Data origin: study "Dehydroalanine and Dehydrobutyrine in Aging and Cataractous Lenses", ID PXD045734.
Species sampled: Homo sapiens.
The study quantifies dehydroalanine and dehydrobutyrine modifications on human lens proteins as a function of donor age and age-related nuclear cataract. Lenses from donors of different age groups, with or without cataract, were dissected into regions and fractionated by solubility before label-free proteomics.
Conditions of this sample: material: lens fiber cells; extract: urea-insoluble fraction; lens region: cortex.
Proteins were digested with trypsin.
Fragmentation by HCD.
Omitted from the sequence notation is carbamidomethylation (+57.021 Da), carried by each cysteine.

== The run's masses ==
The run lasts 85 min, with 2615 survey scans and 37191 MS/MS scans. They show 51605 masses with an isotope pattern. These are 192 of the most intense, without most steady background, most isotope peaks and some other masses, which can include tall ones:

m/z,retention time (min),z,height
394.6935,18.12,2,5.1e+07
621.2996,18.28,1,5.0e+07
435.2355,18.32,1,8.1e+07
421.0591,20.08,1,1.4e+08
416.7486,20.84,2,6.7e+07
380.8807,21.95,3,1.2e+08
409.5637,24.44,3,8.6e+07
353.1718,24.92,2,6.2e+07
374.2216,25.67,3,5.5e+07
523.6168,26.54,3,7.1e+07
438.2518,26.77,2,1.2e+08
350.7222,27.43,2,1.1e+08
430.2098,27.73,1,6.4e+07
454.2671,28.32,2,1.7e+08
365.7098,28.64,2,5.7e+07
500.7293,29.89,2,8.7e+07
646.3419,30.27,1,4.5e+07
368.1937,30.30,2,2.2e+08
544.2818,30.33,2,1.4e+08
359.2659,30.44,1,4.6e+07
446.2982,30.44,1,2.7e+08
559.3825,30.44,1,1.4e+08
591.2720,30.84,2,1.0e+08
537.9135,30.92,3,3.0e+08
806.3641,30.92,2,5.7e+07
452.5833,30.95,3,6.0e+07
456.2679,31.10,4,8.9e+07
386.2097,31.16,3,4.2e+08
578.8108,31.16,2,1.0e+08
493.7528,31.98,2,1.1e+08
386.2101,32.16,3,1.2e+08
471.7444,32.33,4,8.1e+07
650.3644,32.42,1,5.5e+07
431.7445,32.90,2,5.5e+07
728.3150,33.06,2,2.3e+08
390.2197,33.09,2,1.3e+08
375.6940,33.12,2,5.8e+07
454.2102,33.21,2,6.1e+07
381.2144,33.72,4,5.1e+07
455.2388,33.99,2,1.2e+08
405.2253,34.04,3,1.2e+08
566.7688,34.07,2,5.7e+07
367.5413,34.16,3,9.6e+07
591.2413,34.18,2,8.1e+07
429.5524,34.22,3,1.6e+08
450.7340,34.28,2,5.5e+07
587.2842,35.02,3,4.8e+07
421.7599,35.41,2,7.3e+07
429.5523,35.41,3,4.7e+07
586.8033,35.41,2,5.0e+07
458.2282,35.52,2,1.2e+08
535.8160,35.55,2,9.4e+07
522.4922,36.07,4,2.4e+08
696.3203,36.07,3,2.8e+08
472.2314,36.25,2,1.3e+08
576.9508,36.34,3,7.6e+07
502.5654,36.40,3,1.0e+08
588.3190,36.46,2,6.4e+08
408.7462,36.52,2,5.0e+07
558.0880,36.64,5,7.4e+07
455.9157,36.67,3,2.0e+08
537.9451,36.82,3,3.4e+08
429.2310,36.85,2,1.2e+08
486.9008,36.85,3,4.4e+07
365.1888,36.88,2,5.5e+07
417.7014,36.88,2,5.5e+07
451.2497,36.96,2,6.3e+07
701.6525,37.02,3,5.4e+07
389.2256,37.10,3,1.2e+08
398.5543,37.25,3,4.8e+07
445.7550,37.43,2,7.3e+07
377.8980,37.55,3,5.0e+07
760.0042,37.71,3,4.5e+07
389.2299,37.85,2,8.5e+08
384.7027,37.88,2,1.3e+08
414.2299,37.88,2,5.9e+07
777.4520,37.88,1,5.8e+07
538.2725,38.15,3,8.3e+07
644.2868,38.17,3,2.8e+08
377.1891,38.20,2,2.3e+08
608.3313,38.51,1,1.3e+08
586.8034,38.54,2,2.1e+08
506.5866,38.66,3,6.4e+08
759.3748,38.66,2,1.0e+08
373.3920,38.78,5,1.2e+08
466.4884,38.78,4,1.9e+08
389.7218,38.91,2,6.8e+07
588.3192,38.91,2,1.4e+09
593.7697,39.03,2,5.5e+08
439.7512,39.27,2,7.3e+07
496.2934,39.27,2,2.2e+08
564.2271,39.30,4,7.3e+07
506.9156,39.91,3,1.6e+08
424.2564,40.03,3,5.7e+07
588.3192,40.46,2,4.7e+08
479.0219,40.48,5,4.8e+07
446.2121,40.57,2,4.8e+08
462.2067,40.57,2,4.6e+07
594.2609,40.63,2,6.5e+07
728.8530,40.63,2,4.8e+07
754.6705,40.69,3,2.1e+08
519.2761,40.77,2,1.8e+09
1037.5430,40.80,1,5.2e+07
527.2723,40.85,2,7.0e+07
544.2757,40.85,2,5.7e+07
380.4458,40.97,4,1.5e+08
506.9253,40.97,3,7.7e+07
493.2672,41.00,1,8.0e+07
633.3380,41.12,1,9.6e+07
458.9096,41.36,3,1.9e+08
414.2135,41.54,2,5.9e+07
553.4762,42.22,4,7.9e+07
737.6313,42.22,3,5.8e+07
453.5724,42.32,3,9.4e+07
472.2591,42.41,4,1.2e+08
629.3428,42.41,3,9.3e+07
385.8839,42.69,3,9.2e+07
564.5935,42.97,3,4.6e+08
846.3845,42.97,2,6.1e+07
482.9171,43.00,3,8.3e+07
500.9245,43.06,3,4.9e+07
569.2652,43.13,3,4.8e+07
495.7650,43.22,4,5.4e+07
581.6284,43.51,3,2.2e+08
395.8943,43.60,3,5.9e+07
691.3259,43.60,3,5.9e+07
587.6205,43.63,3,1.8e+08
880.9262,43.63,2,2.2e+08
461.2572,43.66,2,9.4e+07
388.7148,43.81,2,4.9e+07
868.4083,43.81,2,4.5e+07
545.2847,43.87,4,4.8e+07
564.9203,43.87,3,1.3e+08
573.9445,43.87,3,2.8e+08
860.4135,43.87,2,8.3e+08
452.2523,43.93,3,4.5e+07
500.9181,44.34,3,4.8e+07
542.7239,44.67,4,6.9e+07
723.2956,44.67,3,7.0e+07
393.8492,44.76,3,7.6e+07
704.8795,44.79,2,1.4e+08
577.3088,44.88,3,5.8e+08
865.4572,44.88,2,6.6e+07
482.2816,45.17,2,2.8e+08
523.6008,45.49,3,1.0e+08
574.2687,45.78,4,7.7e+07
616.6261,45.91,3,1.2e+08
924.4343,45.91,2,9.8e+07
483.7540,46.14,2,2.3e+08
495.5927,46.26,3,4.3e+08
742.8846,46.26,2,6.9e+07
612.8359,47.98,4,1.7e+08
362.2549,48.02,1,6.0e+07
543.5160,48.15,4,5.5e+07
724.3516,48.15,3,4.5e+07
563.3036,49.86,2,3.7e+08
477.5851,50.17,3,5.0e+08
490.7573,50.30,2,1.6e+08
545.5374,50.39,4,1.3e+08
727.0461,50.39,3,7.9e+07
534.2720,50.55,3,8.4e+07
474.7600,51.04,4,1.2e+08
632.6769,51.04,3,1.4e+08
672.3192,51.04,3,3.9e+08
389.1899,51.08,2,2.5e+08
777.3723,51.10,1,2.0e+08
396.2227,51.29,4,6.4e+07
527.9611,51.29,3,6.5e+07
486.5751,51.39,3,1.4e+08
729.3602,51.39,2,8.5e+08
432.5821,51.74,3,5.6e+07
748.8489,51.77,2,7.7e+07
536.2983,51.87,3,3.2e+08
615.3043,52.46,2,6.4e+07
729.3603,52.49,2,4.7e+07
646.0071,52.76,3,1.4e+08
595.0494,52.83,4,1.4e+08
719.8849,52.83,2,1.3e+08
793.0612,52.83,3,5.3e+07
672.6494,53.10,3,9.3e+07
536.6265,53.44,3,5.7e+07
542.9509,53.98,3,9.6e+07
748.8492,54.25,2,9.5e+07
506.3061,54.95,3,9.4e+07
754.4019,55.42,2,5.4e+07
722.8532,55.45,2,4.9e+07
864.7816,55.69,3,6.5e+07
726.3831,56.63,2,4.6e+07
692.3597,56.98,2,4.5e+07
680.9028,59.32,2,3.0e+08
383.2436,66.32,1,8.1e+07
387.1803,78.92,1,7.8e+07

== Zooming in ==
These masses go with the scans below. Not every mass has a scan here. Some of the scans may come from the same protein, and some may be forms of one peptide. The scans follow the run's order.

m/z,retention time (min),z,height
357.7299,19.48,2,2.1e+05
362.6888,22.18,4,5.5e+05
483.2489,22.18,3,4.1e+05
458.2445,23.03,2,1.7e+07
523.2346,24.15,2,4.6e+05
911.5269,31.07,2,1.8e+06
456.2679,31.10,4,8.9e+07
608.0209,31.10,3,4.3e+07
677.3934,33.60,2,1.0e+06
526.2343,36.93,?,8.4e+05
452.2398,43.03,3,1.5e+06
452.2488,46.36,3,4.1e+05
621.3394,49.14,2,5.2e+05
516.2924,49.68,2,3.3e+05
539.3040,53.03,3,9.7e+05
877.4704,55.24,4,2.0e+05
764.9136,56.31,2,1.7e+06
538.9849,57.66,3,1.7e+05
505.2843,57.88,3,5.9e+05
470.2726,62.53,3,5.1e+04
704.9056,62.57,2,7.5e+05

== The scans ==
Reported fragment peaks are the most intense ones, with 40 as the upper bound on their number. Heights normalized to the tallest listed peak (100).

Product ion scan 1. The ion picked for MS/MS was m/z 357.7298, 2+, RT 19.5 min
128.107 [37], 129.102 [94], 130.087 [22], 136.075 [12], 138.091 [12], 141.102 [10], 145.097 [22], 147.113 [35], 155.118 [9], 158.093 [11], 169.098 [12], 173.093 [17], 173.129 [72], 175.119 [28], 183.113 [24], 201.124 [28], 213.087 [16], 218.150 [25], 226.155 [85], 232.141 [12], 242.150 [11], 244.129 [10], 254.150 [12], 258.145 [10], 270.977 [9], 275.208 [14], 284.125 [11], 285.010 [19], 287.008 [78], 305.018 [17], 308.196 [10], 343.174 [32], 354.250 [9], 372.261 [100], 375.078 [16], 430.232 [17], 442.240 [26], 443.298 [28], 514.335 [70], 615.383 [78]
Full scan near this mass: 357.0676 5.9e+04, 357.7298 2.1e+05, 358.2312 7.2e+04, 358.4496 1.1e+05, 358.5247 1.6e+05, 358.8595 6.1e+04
Peak annotations: {"y1": 147.113, "y2": 275.208, "y3": 372.261, "y4": 443.298, "y5": 514.335, "y6": 615.383, "y6^2": 308.196, "b2": 201.124, "y1-18": 129.102, "y1-17": 130.087, "y3-18": 354.250, "b2-18": 183.113, "b3-18": 254.150, "a2": 173.129, "int AP-28": 141.102, "int TA-28": 145.097, "int AP": 169.098, "int TA": 173.093, "int PK": 226.155, "int TAA": 244.129}
Proposed peptides:
1. VTAAPKK	99%

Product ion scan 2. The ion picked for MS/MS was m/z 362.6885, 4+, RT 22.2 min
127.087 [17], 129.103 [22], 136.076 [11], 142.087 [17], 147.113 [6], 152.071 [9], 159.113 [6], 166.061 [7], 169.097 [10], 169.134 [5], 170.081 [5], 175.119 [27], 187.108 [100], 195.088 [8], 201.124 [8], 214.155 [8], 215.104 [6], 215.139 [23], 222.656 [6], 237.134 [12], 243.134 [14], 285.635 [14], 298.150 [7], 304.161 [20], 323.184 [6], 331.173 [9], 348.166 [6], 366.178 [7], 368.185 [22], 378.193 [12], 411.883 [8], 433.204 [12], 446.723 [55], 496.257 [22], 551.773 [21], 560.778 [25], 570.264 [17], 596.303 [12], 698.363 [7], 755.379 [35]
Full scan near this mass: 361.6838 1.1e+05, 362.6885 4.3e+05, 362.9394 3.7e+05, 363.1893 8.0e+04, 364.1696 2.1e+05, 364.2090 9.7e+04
Peak annotations: {"y1": 175.119, "y2": 304.161, "y3": 433.204, "y4": 570.264, "y4^2": 285.635, "y5": 698.363, "y6": 755.379, "y6^2": 378.193, "y7^2": 446.723, "y7^3": 298.150, "y8^2": 496.257, "y8^3": 331.173, "y9^2": 560.778, "y10^3": 411.883, "b2": 215.104, "y9-18^2": 551.773, "a2": 187.108, "int HG": 195.088, "int IE-28": 215.139, "int VH": 237.134, "int IE": 243.134, "int HGK": 323.184, "int EVH-18": 348.166, "int EVH": 366.178}
Proposed peptides:
1. DVIEVHGKHEER	99%

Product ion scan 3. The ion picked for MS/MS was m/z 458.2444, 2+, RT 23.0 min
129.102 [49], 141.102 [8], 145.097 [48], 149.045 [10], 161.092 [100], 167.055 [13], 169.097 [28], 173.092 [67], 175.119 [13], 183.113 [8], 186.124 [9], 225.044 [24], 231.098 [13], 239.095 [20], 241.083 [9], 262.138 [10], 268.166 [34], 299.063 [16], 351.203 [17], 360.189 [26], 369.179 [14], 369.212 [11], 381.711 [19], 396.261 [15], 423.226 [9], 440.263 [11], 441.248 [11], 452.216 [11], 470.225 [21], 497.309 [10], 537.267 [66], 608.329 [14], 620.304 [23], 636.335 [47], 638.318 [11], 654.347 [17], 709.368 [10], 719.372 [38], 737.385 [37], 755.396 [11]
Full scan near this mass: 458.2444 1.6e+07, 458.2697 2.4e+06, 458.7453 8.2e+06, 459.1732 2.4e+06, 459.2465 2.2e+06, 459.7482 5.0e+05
Peak annotations: {"y2": 161.092, "y3": 262.138, "b6": 654.347, "b7": 755.396, "b2-18": 241.083, "b3-18": 369.179, "b5-18": 537.267, "b6-18": 636.335, "b7-18": 737.385, "a2": 231.098, "int PAV": 268.166, "int PAVT": 369.212, "int KPAV": 396.261}
Proposed peptides:
1. EEKPAVTAA	50%

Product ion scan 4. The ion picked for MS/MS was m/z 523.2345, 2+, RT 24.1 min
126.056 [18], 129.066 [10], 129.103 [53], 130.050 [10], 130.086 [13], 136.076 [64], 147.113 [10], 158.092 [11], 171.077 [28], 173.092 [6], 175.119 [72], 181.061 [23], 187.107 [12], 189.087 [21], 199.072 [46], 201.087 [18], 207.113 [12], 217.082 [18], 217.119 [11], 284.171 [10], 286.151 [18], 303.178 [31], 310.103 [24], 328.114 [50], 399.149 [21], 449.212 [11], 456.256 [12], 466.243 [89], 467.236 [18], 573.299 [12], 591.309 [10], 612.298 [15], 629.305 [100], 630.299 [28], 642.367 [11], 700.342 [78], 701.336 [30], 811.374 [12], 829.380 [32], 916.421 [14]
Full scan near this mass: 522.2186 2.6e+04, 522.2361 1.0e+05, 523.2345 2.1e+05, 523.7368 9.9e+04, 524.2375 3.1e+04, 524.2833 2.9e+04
Peak annotations: {"y1": 175.119, "y2": 303.178, "y3": 466.243, "y4": 629.305, "y5": 700.342, "y6": 829.380, "y7": 916.421, "b2": 217.082, "y1-17": 158.092, "y2-17": 286.151, "y3-17": 449.212, "b2-18": 199.072, "b3-18": 328.114, "b4-18": 399.149, "a2": 189.087, "int Q[Deamidated]A-28": 173.092, "int Q[Deamidated]A": 201.087, "immonium Y": 136.076}
Proposed peptides:
1. ESQ[Deamidated]AYYQR	90%

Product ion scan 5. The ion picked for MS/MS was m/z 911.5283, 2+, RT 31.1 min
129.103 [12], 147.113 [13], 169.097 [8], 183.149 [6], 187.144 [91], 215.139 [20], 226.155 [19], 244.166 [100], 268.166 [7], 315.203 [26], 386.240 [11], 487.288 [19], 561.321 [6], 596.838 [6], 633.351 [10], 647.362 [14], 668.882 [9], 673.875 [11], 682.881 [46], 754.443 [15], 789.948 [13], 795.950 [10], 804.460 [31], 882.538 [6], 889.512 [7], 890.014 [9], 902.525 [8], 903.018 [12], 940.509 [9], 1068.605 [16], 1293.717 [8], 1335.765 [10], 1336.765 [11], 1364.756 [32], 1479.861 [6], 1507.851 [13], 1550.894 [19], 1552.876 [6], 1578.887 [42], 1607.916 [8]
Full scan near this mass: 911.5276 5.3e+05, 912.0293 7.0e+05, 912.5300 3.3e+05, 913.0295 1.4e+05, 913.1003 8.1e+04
Peak annotations: {"y1": 147.113, "y2": 244.166, "y3": 315.203, "y4": 386.240, "y5": 487.288, "y8": 754.443, "y9": 882.538, "y15": 1607.916, "y15^2": 804.460, "b2": 215.139, "b8": 940.509, "b9": 1068.605, "b12": 1335.765, "b14": 1507.851, "b15": 1578.887, "b15^2": 789.948, "y1-18": 129.103, "y2-18": 226.155, "y15-17^2": 795.950, "a2": 187.144, "a14": 1479.861, "a15": 1550.894, "p-18^2": 902.525, "p-17^2": 903.018, "int PA": 169.097, "int PAV": 268.166, "b12 13C": 1336.765}
Proposed peptides:
1. TIPITREEKPAVTAAPK	99%

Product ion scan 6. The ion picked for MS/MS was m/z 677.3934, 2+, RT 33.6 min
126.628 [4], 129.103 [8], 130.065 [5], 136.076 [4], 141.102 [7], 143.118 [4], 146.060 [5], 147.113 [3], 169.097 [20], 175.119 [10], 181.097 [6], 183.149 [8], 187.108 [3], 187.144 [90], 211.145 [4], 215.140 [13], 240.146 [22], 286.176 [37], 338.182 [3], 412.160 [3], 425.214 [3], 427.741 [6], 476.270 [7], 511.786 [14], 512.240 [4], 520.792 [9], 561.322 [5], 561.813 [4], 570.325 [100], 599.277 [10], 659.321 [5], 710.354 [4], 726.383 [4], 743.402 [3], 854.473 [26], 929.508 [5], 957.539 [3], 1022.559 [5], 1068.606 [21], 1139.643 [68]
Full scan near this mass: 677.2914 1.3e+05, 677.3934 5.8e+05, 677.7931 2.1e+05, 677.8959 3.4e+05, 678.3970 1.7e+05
Peak annotations: {"y3": 286.176, "y8": 929.508, "y10": 1139.643, "y10^2": 570.325, "b2": 215.140, "b9": 1068.606, "y10-18^2": 561.322, "y10-17^2": 561.813, "a2": 187.144, "int PA-28": 141.102, "int PA": 169.097, "int IP-28": 183.149, "int IP": 211.145, "int PITREE": 726.383}
Proposed peptides:
1. TIPITREEKPAV	35%

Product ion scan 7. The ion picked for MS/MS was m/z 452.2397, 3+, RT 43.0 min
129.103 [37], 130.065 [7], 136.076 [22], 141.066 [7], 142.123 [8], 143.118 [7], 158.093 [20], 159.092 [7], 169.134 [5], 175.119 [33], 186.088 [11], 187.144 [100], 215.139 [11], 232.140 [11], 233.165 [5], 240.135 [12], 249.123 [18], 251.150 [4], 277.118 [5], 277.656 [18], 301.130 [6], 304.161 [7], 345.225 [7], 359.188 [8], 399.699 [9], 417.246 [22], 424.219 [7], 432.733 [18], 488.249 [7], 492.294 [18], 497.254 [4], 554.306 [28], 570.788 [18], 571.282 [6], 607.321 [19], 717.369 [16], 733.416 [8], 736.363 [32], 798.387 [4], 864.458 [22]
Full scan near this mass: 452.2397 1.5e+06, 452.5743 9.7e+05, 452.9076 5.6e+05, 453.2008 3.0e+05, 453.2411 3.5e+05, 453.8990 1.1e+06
Peak annotations: nothing assigned
Proposed peptides: no peptide assigned

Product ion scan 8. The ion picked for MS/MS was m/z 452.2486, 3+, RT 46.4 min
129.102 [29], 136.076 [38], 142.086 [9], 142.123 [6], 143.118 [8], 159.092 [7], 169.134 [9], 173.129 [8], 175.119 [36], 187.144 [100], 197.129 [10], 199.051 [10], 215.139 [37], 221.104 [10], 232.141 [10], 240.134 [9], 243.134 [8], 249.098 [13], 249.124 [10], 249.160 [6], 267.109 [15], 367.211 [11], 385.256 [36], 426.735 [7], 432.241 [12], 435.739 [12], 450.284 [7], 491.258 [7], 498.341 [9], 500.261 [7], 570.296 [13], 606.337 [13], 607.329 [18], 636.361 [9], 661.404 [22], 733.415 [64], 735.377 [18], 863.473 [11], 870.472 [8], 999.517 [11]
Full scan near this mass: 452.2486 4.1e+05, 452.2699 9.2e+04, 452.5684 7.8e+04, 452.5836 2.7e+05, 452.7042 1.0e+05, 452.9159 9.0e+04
Peak annotations: {"y1": 175.119, "y2": 232.141, "y8": 863.473, "y8^2": 432.241, "y10^2": 570.296, "b2": 215.139, "b2-18": 197.129, "a2": 187.144}
Proposed peptides:
1. TIFEGFAKIDGR picked at isotope +1	50%

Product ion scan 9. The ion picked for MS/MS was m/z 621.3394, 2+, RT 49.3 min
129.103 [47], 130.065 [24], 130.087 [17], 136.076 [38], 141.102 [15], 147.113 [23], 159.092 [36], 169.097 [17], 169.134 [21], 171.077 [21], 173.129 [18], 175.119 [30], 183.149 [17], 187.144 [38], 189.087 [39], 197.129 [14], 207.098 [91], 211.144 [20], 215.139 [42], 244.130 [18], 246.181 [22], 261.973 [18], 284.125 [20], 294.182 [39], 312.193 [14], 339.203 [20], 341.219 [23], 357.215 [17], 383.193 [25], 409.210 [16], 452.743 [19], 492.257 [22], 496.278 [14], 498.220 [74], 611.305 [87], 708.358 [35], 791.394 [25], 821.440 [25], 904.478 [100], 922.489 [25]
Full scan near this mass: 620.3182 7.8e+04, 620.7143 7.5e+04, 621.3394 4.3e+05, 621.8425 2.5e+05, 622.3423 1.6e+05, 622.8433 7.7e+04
Peak annotations: {"y2": 207.098, "b2": 211.144, "b5": 496.278, "b6": 611.305, "b7": 708.358, "b8": 821.440, "b9": 922.489, "y2-18": 189.087, "b9-18": 904.478, "a2": 183.149, "int PAD": 284.125, "int PLT-18": 294.182, "int PLT": 312.193, "int PADV": 383.193, "int PADVD": 498.220}
Proposed peptides:
1. IPADVDPLTITS	99%

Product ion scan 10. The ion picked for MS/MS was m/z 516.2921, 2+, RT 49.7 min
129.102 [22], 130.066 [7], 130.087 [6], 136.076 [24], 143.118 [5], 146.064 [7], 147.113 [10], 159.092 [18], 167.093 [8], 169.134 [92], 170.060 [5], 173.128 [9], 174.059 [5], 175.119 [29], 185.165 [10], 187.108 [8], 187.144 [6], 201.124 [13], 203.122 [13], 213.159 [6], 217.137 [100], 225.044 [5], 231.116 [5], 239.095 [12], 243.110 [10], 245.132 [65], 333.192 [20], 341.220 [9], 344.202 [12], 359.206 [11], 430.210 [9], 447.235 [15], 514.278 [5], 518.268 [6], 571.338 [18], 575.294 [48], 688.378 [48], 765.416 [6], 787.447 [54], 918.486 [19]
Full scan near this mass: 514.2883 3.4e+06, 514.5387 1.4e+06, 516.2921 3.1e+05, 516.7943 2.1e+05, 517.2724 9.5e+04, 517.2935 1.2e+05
Peak annotations: {"y1": 147.113, "y2": 333.192, "y3": 447.235, "y4": 518.268, "y5": 575.294, "y6": 688.378, "y7": 787.447, "y8": 918.486, "b2": 245.132, "b3": 344.202, "y1-18": 129.102, "y1-17": 130.087, "y3-17": 430.210, "a2": 217.137, "int VL-28": 185.165, "int MV-28": 203.122, "int VL": 213.159, "int MV": 231.116, "int GAN": 243.110, "int VLGA": 341.220, "immonium W": 159.092}
Proposed peptides:
1. IMVLGANWK	99%

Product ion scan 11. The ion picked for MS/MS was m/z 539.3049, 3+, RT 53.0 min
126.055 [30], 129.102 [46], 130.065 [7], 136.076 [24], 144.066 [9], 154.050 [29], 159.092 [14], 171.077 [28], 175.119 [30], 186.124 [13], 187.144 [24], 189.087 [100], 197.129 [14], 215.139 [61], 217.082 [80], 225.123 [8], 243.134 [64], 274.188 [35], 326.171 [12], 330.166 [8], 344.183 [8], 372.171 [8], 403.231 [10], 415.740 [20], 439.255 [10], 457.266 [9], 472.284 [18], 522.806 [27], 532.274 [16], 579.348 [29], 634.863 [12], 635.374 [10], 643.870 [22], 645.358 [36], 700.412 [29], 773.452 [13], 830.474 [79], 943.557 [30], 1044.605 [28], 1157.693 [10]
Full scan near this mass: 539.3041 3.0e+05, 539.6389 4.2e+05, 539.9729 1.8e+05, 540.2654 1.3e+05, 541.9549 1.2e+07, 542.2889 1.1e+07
Peak annotations: {"y1": 175.119, "y2": 274.188, "y3": 403.231, "y4": 532.274, "y5": 645.358, "y6": 773.452, "y7": 830.474, "y7^2": 415.740, "y8": 943.557, "y8^2": 472.284, "y9": 1044.605, "y9^2": 522.806, "y10": 1157.693, "y10^2": 579.348, "y11^2": 643.870, "y12^2": 700.412, "b2": 217.082, "b3": 330.166, "y11-18^2": 634.863, "a2": 189.087, "int GK": 186.124, "int LT-28": 187.144, "int LT-18": 197.129, "int LT": 215.139, "int EL-18": 225.123, "int EL": 243.134, "int ELT-18": 326.171, "int ELT": 344.183, "int LELT": 457.266}
Proposed peptides:
1. SELELTLGKLEQ[Deamidated]VR	99%

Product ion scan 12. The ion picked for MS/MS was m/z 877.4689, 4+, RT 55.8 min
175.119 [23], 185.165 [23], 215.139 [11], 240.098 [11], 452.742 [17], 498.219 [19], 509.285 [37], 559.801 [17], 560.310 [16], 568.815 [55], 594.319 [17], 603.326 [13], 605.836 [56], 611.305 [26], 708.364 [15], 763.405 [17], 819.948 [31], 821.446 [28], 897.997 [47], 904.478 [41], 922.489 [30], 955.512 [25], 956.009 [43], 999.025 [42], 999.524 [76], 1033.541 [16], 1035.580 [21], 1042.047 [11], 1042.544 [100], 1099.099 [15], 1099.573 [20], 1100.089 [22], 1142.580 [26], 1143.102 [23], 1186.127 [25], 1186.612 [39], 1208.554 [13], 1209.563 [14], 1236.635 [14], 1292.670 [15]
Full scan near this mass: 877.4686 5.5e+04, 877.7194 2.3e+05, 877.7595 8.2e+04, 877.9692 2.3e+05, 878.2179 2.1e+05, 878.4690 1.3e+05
Against scan 9, the neutral mass is about 2265.18 Da heavier. Shared peaks include scan 9's b6, b7, b8 and b9.
Peak annotations: {"y1": 175.119, "y11^2": 605.836, "y14^2": 763.405, "y15^2": 819.948, "y17^2": 897.997, "y18^2": 955.512, "y19^2": 999.025, "y20^2": 1042.544, "y21^2": 1099.099, "y22^2": 1142.580, "y23^2": 1186.127, "y24^2": 1236.635, "y32^3": 1099.573, "b6": 611.305, "b7": 708.364, "b8": 821.446, "b9": 922.489, "b10": 1035.580, "y10-17^2": 568.815, "y20-18^2": 1033.541, "b9-18": 904.478, "b13-18": 1292.670, "int LT": 215.139, "int PADVD": 498.219, "y18^2 13C": 956.009, "y19^2 13C": 999.524}
Proposed peptides:
1. IPADVDPLTITSSLSSDGVLTVN[Deamidated]GPRKQVSGPER	90%

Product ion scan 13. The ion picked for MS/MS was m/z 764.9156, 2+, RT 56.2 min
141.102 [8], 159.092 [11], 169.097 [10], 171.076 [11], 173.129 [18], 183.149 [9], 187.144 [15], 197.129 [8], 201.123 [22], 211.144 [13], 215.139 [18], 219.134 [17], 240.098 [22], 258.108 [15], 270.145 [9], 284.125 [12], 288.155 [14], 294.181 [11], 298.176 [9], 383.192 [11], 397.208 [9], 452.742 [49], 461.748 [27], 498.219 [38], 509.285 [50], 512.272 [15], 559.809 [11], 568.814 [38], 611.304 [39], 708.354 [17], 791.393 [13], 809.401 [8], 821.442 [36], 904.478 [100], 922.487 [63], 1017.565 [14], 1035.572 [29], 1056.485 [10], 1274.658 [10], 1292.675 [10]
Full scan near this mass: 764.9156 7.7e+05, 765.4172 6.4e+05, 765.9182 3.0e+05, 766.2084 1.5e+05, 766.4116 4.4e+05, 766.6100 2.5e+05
Against scan 9, this peptide measures about 287.15 Da heavier. Recurring here: scan 9's b2, b6, b7, b8 and b9.
Peak annotations: {"y2": 219.134, "b2": 211.144, "b4": 397.208, "b6": 611.304, "b7": 708.354, "b8": 821.442, "b9": 922.487, "b10": 1035.572, "y2-18": 201.123, "y3-18": 288.155, "b9-18": 904.478, "b10-18": 1017.565, "b13-18": 1292.675, "a2": 183.149, "int PA-28": 141.102, "int PA": 169.097, "int LT-28": 187.144, "int LT-18": 197.129, "int LT": 215.139, "int PAD": 284.125, "int PADV": 383.192, "int PADVD": 498.219}
Proposed peptides:
1. IPADVDPLTITSSLS	99%

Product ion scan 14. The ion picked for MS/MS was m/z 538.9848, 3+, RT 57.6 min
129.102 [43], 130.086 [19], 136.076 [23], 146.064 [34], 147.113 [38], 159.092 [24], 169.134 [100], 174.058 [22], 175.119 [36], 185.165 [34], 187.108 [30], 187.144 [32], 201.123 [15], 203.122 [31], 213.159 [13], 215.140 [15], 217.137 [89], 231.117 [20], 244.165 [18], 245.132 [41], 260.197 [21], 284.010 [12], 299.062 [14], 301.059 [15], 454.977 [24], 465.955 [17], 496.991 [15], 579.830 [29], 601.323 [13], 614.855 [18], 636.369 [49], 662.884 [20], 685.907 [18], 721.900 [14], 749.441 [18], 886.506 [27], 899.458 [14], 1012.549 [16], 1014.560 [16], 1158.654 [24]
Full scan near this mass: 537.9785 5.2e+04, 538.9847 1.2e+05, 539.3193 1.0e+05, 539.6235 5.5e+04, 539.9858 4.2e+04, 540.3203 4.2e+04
Compared with scan 10, the neutral mass is about 583.36 Da heavier. Recurring here: that scan's b2 and y1. Shifted by that mass: scan 10's y5 to 1158.654 (y10 here).
Peak annotations: {"y1": 147.113, "y2": 260.197, "y3^2": 187.144, "y10": 1158.654, "y10^2": 579.830, "y11^2": 636.369, "y12^2": 685.907, "b2": 245.132, "y1-18": 129.102, "y1-17": 130.086, "a2": 217.137, "immonium W": 159.092}
Proposed peptides:
1. IMVLGAN[Deamidated]WKEVLLK	90%

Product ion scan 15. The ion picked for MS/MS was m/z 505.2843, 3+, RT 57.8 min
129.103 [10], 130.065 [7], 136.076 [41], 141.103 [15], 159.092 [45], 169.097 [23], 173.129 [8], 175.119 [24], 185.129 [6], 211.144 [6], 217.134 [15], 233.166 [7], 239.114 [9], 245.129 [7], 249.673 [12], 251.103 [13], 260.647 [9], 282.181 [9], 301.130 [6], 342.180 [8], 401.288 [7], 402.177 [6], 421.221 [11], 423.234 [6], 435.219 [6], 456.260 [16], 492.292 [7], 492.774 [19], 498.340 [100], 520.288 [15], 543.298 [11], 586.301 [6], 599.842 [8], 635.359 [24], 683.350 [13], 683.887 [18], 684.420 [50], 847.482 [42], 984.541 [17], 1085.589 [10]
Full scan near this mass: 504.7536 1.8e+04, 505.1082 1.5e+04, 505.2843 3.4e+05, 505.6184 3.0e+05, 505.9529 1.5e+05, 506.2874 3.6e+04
Peak annotations: {"y1": 175.119, "y3": 401.288, "y4": 498.340, "y4^2": 249.673, "y5": 684.420, "y6": 847.482, "y7": 984.541, "y7^2": 492.774, "y8": 1085.589, "y8^2": 543.298, "y9^2": 599.842, "y10^2": 635.359, "y11^2": 683.887, "y11^3": 456.260, "b2": 245.129, "a2": 217.134, "int PA-28": 141.103, "int PA": 169.097, "int AL": 185.129, "int PL": 211.144, "int TH": 239.114, "int PAL": 282.181, "int HY": 301.130, "int THY": 402.177, "int ALTH": 423.234, "int PALTH": 520.288, "int PALTHY": 683.350, "immonium Y": 136.076, "immonium W": 159.092}
Proposed peptides:
1. FPALTHYWPLIR	99%

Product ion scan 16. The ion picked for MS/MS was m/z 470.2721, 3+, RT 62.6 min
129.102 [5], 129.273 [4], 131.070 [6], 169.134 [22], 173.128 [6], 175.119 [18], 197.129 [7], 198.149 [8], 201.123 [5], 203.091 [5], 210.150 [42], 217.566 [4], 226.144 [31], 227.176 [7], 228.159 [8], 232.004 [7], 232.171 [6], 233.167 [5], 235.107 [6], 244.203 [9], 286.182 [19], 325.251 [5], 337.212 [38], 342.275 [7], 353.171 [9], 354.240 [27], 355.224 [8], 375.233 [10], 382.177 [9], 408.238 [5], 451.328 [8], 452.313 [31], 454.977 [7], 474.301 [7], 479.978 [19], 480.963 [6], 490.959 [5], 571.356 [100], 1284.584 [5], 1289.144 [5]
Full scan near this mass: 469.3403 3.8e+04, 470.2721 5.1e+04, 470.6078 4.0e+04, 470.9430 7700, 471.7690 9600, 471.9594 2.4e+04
Peak annotations: {"y1": 175.119, "y3": 375.233, "y4": 474.301, "y5": 571.356, "y5^2": 286.182, "a2": 233.167, "int FSF": 382.177}
Proposed peptides:
1. IFSFFPVPVTVR	90%

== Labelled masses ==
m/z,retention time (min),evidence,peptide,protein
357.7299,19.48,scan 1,VTAAPKK,CRYAB
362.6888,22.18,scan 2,DVIEVHGKHEER,CRYAB
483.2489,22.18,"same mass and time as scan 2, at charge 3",DVIEVHGKHEER,CRYAB
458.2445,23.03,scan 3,EEKPAVTAA (only a guess),"CRYAB, if the peptide is right"
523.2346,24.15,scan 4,ESQ[Deamidated]AYYQR,PRNP
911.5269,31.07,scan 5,TIPITREEKPAVTAAPK,CRYAB
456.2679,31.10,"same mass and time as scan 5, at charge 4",TIPITREEKPAVTAAPK,CRYAB
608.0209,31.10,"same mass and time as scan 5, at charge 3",TIPITREEKPAVTAAPK,CRYAB
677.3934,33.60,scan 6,TIPITREEKPAV (only a guess),"CRYAB, if the peptide is right"
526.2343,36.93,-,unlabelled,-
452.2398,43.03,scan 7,unlabelled,-
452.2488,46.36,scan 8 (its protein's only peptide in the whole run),TIFEGFAKIDGR picked at isotope +1 (uncertain),"CEP104, if the peptide is right (rests on one peptide)"
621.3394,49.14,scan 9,IPADVDPLTITS,CRYAB
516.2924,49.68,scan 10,IMVLGANWK,SEC14L2
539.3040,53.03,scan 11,SELELTLGKLEQ[Deamidated]VR,PLEC
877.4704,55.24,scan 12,IPADVDPLTITSSLSSDGVLTVN[Deamidated]GPRKQVSGPER,CRYAB
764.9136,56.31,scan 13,IPADVDPLTITSSLS,CRYAB
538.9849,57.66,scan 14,IMVLGAN[Deamidated]WKEVLLK,SEC14L2
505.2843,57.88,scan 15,FPALTHYWPLIR,ANKH
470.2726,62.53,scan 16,IFSFFPVPVTVR,ANKH
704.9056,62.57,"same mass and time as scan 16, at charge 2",IFSFFPVPVTVR,ANKH

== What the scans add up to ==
- Scans 1, 2, 5, 9, 12 and 13: 6 peptides of Alpha-crystallin B chain (CRYAB, P02511). These scans cover residues 96-107 and 124-175 of its 175 residues. Scans 3 and 6 may belong here too.
- Scans 10 and 14: 2 peptides of SEC14-like protein 2 (SEC14L2, O76054). These scans cover residues 217-230 of its 403 residues.
- Scans 15 and 16: 2 peptides of Mineralization regulator ANKH (ANKH, Q9HCJ1). These scans cover residues 4-15 and 373-384 of its 492 residues.